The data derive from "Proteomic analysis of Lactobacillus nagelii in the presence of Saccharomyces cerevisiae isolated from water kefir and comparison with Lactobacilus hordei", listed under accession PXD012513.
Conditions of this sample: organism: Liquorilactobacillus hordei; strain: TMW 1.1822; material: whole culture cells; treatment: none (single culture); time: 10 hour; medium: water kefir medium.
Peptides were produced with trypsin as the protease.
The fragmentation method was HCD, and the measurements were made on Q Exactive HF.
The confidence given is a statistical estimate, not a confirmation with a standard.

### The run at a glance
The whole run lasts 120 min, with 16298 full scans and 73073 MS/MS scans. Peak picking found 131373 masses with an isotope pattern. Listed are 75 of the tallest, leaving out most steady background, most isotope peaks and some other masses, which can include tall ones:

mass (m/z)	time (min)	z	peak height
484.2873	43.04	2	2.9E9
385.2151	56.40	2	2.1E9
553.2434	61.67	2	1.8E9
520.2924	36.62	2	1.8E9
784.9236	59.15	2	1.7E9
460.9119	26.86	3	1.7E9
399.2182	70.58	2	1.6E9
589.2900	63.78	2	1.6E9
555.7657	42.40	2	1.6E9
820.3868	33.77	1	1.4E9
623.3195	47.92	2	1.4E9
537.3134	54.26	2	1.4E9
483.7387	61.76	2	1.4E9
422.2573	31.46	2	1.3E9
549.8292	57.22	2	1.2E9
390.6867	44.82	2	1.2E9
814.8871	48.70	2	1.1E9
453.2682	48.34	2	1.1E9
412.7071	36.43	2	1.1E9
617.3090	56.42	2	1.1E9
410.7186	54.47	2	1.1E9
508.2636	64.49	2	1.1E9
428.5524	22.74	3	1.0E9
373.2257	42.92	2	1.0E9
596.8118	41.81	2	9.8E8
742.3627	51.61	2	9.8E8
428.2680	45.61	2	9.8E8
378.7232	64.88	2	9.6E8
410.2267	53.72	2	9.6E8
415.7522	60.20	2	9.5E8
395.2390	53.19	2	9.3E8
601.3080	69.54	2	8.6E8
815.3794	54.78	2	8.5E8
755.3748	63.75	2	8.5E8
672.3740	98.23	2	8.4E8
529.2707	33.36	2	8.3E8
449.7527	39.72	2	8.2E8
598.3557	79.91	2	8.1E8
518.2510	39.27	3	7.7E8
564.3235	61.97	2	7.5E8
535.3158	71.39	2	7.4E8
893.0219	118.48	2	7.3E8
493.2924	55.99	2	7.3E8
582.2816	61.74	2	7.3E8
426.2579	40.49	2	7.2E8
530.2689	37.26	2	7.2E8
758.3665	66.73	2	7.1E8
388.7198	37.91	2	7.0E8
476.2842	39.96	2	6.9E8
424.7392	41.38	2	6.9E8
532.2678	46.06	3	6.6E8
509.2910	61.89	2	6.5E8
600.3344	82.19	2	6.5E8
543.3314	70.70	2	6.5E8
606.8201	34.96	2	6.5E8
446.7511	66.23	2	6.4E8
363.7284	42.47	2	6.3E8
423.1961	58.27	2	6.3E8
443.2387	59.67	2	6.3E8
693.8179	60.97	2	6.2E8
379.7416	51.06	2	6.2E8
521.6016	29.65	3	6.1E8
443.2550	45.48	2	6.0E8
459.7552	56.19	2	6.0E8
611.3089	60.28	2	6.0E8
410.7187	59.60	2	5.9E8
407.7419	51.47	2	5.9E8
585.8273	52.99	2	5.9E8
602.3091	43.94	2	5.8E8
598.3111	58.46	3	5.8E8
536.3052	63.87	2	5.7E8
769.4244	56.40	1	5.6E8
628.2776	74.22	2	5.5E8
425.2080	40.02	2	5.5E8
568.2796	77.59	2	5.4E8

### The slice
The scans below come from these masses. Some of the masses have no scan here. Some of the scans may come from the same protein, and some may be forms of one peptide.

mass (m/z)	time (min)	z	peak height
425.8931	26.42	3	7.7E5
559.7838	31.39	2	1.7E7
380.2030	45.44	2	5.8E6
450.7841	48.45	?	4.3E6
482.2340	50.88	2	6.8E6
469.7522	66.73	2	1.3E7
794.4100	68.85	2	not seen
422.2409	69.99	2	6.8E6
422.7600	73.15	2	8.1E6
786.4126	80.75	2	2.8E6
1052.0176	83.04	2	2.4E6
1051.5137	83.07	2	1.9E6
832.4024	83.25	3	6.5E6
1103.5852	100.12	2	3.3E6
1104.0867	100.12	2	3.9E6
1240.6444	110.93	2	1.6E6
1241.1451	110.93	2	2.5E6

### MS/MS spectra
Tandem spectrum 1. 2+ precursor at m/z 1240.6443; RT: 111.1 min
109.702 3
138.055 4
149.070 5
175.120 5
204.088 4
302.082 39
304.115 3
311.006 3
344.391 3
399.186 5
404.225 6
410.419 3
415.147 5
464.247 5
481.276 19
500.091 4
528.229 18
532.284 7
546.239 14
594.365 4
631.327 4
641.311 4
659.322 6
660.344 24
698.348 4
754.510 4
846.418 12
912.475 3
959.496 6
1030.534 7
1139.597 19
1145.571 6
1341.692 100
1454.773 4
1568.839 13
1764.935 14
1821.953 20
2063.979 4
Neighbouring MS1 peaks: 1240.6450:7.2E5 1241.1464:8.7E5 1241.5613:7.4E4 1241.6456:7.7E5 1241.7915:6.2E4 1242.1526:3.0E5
Fragment annotation:
- 175.120: y1
- 404.225: y3
- 532.284: y4
- 660.344: y6
- 846.418: y7
- 959.496: y8
- 1030.534: y9
- 1145.571: y10
- 1341.692: y12
- 1454.773: y13
- 1568.839: y14
- 1764.935: y16
- 1821.953: y17
- 546.239: b5
- 659.322: b6
- 912.475: b9
- 1139.597: b11
- 528.229: b5-H2O
- 641.311: b6-H2O
- 698.348: b7-H2O
- 631.327: a6
- 304.115: internal SDT
Call: IESDTIGPVNIPVDALWGAQTQR
Estimated probability: 99%
Source protein: Fumarate hydratase class II (fumC, A0A3S6QLR6, Liquorilactobacillus hordei)

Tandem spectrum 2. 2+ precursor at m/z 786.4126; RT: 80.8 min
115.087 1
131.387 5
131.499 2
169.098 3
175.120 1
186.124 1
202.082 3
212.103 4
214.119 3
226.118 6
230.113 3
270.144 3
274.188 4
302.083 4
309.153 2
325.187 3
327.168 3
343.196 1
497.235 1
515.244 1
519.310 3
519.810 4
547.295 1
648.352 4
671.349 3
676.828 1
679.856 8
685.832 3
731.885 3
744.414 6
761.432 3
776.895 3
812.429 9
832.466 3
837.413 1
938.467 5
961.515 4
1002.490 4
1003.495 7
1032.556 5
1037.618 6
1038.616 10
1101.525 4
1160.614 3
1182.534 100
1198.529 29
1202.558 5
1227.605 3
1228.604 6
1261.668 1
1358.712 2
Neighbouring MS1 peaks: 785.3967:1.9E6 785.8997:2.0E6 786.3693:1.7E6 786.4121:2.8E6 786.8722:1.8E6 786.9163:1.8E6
Fragment annotation:
- 175.120: y1
- 274.188: y2
- 547.295: y5
- 648.352: y6
- 761.432: y7
- 832.466: y8
- 961.515: y9
- 1032.556: y10
- 1160.614: y11
- 1261.668: y12
- 1358.712: y13
- 679.856: y13 2+
- 214.119: b2
- 1227.605: b12
- 744.414: y7-NH3
- 671.349: y13-NH3 2+
- 186.124: a2
Call: VNPTQAEALTMAAVR
Estimated probability: 98%
Source protein: Fumarate hydratase class II (fumC, A0A3S6QLR6, Liquorilactobacillus hordei)

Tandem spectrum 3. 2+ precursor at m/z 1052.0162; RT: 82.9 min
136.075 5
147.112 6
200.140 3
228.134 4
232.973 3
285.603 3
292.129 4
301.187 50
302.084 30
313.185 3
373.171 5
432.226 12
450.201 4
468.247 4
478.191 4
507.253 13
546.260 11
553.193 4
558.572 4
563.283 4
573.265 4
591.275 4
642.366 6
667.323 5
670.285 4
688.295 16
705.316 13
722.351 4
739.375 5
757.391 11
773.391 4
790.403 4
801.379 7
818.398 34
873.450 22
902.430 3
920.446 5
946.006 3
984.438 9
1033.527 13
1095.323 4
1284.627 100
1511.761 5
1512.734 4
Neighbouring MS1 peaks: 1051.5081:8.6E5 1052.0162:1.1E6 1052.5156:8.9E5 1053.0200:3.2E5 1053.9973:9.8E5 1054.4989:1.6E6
Fragment annotation:
- 147.112: y1
- 301.187: y3
- 432.226: y4
- 873.450: y9
- 1284.627: y13
- 1511.761: y15
- 292.129: b3
- 478.191: b5
- 591.275: b6
- 705.316: b7
- 818.398: b8
- 573.265: b6-H2O
- 688.295: b7-NH3
- 801.379: b8-NH3
- 450.201: a5
- 563.283: a6
- 790.403: a8
- 200.140: internal LN-CO
- 228.134: internal LN
- 136.075: immonium Y
Call: AGYGELNIPANEPGSSIMPGK via the M+1 peak
Estimated probability: 90%
Source protein: Fumarate hydratase class II (fumC, A0A3S6QLR6, Liquorilactobacillus hordei)

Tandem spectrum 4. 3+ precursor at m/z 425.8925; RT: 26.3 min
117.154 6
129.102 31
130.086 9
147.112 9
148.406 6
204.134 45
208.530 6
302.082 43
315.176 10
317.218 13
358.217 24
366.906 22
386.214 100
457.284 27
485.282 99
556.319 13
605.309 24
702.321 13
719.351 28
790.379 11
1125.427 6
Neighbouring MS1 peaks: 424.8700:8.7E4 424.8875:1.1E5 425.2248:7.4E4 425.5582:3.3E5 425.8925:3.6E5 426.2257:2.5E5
Fragment annotation:
- 147.112: y1
- 204.134: y2
- 317.218: y3
- 605.309: y5
- 719.351: y6
- 790.379: y7
- 315.176: b3
- 386.214: b4
- 485.282: b5
- 556.319: b6
- 129.102: y1-H2O
- 130.086: y1-NH3
- 702.321: y6-NH3
- 358.217: a4
- 457.284: a5
Call: RSAAVANC(cam)QLGK via the M+1 peak
Estimated probability: 99%
Source protein: Fumarate hydratase class II (fumC, A0A3S6QLR6, Liquorilactobacillus hordei)

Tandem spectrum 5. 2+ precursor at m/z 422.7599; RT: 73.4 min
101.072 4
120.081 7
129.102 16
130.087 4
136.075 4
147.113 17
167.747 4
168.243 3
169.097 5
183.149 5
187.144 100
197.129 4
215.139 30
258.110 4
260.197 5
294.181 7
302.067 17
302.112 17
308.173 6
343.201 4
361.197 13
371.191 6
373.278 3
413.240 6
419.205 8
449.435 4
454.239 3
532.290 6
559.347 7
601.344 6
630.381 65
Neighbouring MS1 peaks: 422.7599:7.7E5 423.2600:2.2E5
Fragment annotation:
- 147.113: y1
- 260.197: y2
- 373.278: y3
- 559.347: y5
- 630.381: y6
- 215.139: b2
- 129.102: y1-H2O
- 130.087: y1-NH3
- 197.129: b2-H2O
- 187.144: a2
- 258.110: internal AAD
- 371.191: internal LAAD
- 413.240: internal ADLL
Call: TLAADLLK
Estimated probability: 90%
Source protein: Fumarate hydratase class II (fumC, A0A3S6QLR6, Liquorilactobacillus hordei)

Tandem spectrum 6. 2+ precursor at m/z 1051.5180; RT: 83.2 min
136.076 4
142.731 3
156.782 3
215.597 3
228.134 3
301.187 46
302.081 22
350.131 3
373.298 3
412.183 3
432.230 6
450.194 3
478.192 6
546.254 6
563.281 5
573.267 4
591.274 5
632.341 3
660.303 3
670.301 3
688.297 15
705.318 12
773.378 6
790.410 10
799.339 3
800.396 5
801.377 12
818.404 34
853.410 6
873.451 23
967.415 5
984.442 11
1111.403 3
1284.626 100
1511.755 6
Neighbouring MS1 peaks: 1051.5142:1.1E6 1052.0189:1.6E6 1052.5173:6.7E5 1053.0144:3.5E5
Fragment annotation:
- 301.187: y3
- 432.230: y4
- 632.341: y6
- 873.451: y9
- 1284.626: y13
- 1511.755: y15
- 478.192: b5
- 591.274: b6
- 705.318: b7
- 818.404: b8
- 573.267: b6-H2O
- 688.297: b7-NH3
- 800.396: b8-H2O
- 801.377: b8-NH3
- 563.281: a6
- 790.410: a8
- 228.134: internal LN
- 412.183: internal PANE
- 136.076: immonium Y
Call: AGYGELNIPANEPGSSIMPGK
Estimated probability: 90%
Source protein: Fumarate hydratase class II (fumC, A0A3S6QLR6, Liquorilactobacillus hordei)

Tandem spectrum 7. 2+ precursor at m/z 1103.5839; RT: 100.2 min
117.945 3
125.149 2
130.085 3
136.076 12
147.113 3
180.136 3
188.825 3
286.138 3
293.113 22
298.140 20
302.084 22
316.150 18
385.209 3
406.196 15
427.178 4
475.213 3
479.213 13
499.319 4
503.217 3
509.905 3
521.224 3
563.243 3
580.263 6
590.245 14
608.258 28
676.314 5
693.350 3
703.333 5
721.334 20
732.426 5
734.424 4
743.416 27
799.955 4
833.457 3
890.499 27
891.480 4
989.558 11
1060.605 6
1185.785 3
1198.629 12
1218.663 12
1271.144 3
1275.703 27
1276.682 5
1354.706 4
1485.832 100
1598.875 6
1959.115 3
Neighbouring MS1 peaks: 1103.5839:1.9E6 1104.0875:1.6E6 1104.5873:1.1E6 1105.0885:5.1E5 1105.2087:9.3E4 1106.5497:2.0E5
Fragment annotation:
- 147.113: y1
- 732.426: y7
- 833.457: y8
- 890.499: y9
- 989.558: y10
- 1060.605: y11
- 1218.663: y13
- 1275.703: y14
- 1485.832: y16
- 743.416: y16 2+
- 799.955: y17 2+
- 316.150: b3
- 479.213: b4
- 608.258: b5
- 721.334: b6
- 130.085: y1-NH3
- 734.424: y16-H2O 2+
- 298.140: b3-H2O
- 590.245: b5-H2O
- 703.333: b6-H2O
- 580.263: a5
- 693.350: a6
- 293.113: internal YE
- 406.196: internal LYE
- 136.076: immonium Y
Call: DSLYELPLGGTAVGTGLNTTVK
Estimated probability: 99%
Source protein: Fumarate hydratase class II (fumC, A0A3S6QLR6, Liquorilactobacillus hordei)

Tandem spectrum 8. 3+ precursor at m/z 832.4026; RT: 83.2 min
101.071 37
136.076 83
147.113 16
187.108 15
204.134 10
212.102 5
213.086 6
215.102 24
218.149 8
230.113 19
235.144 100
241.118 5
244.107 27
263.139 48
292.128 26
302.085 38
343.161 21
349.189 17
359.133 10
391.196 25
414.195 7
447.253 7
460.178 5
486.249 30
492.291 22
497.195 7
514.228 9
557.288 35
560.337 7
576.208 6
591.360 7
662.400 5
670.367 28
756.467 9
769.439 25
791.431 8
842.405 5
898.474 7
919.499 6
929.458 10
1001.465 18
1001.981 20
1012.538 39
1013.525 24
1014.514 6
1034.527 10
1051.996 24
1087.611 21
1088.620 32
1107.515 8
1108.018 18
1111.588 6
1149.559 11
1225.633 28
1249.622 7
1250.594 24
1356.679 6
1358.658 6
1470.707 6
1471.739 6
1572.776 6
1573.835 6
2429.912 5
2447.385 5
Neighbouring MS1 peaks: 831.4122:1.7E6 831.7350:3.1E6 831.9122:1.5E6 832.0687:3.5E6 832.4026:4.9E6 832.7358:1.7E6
Fragment annotation:
- 147.113: y1
- 218.149: y2
- 349.189: y3
- 486.249: y4
- 557.288: y5
- 670.367: y6
- 769.439: y7
- 898.474: y8
- 1012.538: y9
- 1111.588: y10
- 1225.633: y11
- 1356.679: y12
- 1470.707: y13
- 929.458: y17 2+
- 1001.465: y19 2+
- 1051.996: y20 2+
- 263.139: b2
- 391.196: b3
- 1107.515: y21-NH3 2+
- 235.144: a2
- 212.102: internal QT-H2O
- 230.113: internal QT
- 292.128: internal YQ
- 343.161: internal VNE
- 101.071: immonium Q
- 136.076: immonium Y
- 1108.018: y21-NH3 2+ iso1
Call: VYQTGSGTQTNMNVNEVIAHMAK via the M+2 peak
Estimated probability: 99%
Source protein: Fumarate hydratase class II (fumC, A0A3S6QLR6, Liquorilactobacillus hordei)

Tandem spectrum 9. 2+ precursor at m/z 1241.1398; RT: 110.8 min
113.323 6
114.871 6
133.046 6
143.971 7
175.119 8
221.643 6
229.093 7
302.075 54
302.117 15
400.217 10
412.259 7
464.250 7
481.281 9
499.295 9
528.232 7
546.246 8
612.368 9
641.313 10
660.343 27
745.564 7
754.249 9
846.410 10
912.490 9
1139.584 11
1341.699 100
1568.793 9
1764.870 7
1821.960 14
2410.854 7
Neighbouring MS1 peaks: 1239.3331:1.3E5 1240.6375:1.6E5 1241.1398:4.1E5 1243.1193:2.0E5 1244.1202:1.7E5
Fragment annotation:
- 175.119: y1
- 660.343: y6
- 846.410: y7
- 1341.699: y12
- 1568.793: y14
- 1821.960: y17
- 546.246: b5
- 1139.584: b11
- 528.232: b5-H2O
- 641.313: b6-H2O
Call: IESDTIGPVNIPVDALWGAQTQR via the M+1 peak
Estimated probability: 90%
Source protein: Fumarate hydratase class II (fumC, A0A3S6QLR6, Liquorilactobacillus hordei)

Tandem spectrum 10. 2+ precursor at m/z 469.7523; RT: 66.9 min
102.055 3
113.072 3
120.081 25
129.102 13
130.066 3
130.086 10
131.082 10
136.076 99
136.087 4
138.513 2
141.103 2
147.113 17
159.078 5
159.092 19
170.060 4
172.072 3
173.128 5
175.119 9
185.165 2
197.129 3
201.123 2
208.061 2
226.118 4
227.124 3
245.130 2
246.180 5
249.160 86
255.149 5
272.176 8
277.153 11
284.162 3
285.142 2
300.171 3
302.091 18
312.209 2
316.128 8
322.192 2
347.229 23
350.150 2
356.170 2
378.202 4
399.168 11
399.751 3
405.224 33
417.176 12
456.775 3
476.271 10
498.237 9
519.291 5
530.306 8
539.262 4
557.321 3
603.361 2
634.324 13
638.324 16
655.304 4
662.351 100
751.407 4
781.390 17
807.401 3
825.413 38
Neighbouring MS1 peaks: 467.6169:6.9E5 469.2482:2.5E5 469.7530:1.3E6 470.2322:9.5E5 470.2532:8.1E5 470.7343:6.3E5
Fragment annotation:
- 147.113: y1
- 246.180: y2
- 347.229: y3
- 476.271: y4
- 662.351: y5
- 825.413: y6
- 277.153: b2
- 129.102: y1-H2O
- 130.086: y1-NH3
- 807.401: y6-H2O
- 249.160: a2
- 173.128: internal TV-CO
- 201.123: internal TV
- 316.128: internal WE
- 350.150: internal YW
- 399.168: internal WET-H2O
- 417.176: internal WET
- 102.055: immonium E
- 136.076: immonium Y
- 159.092: immonium W
Call: LYWETVK
Estimated probability: 99%
Source protein: Fumarate hydratase class II (fumC, A0A3S6QLR6, Liquorilactobacillus hordei)

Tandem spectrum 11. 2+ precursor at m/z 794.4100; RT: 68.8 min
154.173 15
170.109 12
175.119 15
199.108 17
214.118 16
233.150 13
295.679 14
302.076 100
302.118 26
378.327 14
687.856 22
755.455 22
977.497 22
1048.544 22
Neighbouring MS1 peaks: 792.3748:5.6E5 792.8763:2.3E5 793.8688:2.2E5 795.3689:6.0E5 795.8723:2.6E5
Against scan 2, the neutral mass is about 15.99 Da heavier. Recurring here: that scan's b2 and y1. Shifted by that mass, divided by the ion's charge: scan 2's y9 to 977.497, y10 to 1048.544, y13 2+ to 687.856.
Fragment annotation:
- 175.119: y1
- 977.497: y9
- 1048.544: y10
- 687.856: y13 2+
- 214.118: b2
Call: VNPTQAEALTM(ox)AAVR
Estimated probability: 90%
Source protein: Fumarate hydratase class II (fumC, A0A3S6QLR6, Liquorilactobacillus hordei)

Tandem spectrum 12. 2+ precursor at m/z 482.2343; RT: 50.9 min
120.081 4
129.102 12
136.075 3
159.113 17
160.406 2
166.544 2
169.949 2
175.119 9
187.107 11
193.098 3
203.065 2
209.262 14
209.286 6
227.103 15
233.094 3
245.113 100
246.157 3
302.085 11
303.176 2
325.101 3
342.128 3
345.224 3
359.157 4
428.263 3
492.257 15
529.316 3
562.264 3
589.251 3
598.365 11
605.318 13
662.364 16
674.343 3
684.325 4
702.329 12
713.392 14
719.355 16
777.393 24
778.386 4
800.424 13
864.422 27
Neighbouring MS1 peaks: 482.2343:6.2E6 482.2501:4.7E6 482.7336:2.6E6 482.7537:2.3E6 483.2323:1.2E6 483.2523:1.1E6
Fragment annotation:
- 245.113: y2
- 359.157: y3
- 605.318: b5
- 719.355: b6
- 227.103: y2-H2O
- 342.128: y3-NH3
- 702.329: b6-NH3
Call: KMTMINPE
Estimated probability: 90%
Source protein: Fumarate hydratase class II (fumC, A0A3S6QLR6, Liquorilactobacillus hordei)
Probably co-isolated: VSDGLM(ox)VAR (2+, m/z 482.25): y1 175.119, b2 187.107, y2 246.157, y3 345.224, y4 492.257, y6 662.364, y7 777.393, y8 864.422

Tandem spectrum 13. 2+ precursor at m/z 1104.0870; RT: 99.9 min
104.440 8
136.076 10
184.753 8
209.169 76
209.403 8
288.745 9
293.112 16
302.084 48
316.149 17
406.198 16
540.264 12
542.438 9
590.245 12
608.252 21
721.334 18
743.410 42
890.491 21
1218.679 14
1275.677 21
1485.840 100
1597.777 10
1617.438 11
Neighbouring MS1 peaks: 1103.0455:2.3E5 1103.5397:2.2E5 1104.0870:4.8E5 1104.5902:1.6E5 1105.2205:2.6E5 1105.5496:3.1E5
Fragment annotation:
- 890.491: y9
- 1218.679: y13
- 1275.677: y14
- 1485.840: y16
- 743.410: y16 2+
- 316.149: b3
- 608.252: b5
- 721.334: b6
- 590.245: b5-H2O
- 293.112: internal YE
- 406.198: internal LYE
- 136.076: immonium Y
Call: DSLYELPLGGTAVGTGLNTTVK via the M+1 peak
Estimated probability: 90%
Source protein: Fumarate hydratase class II (fumC, A0A3S6QLR6, Liquorilactobacillus hordei)

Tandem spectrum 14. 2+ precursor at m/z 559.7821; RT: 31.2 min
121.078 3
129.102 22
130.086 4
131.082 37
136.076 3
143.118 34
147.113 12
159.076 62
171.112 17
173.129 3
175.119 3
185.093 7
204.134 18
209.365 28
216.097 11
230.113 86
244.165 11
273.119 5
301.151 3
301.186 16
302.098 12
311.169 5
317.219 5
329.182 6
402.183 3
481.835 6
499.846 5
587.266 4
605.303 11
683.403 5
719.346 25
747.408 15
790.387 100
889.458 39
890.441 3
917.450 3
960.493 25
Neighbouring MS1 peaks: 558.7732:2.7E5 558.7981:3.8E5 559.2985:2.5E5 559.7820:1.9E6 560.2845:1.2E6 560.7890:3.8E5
Fragment annotation:
- 147.113: y1
- 204.134: y2
- 317.219: y3
- 605.303: y5
- 719.346: y6
- 790.387: y7
- 889.458: y8
- 960.493: y9
- 159.076: b2
- 230.113: b3
- 329.182: b4
- 129.102: y1-H2O
- 130.086: y1-NH3
- 311.169: b4-H2O
- 131.082: a2
- 301.186: a4
- 143.118: internal AV-CO
- 171.112: internal AV
- 402.183: internal C(cam)QL
Call: SAAVANC(cam)QLGK
Estimated probability: 99%
Source protein: Fumarate hydratase class II (fumC, A0A3S6QLR6, Liquorilactobacillus hordei)

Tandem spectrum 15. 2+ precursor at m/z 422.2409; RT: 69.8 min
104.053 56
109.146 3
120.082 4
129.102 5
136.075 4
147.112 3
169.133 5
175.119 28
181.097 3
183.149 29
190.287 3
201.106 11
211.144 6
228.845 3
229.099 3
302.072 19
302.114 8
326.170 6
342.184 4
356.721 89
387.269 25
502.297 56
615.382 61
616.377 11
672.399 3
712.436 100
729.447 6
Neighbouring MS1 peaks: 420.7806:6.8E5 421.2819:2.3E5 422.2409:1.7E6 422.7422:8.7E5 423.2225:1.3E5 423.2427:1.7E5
Fragment annotation:
- 175.119: y1
- 387.269: y3
- 502.297: y4
- 615.382: y5
- 712.436: y6
- 356.721: y6 2+
- 229.099: b2
- 342.184: b3
- 201.106: a2
- 183.149: internal PL-CO
- 211.144: internal PL
- 326.170: internal PLD
- 104.053: immonium M
Call: MPLDVIR
Estimated probability: 99%
Source protein: Fumarate hydratase class II (fumC, A0A3S6QLR6, Liquorilactobacillus hordei)

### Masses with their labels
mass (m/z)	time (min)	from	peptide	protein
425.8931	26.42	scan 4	RSAAVANC(cam)QLGK via the M+1 peak	fumC
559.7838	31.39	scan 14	SAAVANC(cam)QLGK	fumC
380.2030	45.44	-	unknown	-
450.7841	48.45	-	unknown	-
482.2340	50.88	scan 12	KMTMINPE	fumC
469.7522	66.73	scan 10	LYWETVK	fumC
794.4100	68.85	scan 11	VNPTQAEALTM(ox)AAVR	fumC
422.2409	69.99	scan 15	MPLDVIR	fumC
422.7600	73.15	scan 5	TLAADLLK	fumC
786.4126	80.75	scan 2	VNPTQAEALTMAAVR	fumC
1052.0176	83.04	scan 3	AGYGELNIPANEPGSSIMPGK via the M+1 peak	fumC
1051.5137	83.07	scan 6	AGYGELNIPANEPGSSIMPGK	fumC
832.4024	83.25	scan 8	VYQTGSGTQTNMNVNEVIAHMAK via the M+2 peak	fumC
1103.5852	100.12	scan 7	DSLYELPLGGTAVGTGLNTTVK	fumC
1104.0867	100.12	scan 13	DSLYELPLGGTAVGTGLNTTVK via the M+1 peak	fumC
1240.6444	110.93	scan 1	IESDTIGPVNIPVDALWGAQTQR	fumC
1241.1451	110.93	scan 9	IESDTIGPVNIPVDALWGAQTQR via the M+1 peak	fumC

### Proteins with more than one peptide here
- Scans 1, 2, 3, 4, 5, 6, 7, 8, 9, 10, 11, 12, 13, 14 and 15: 11 peptides of Fumarate hydratase class II (fumC, A0A3S6QLR6, Liquorilactobacillus hordei). These scans cover residues 5-27, 38-44, 51-62, 94-116, 172-178, 215-236, 278-285, 299-334 and 453-460 of its 460 residues.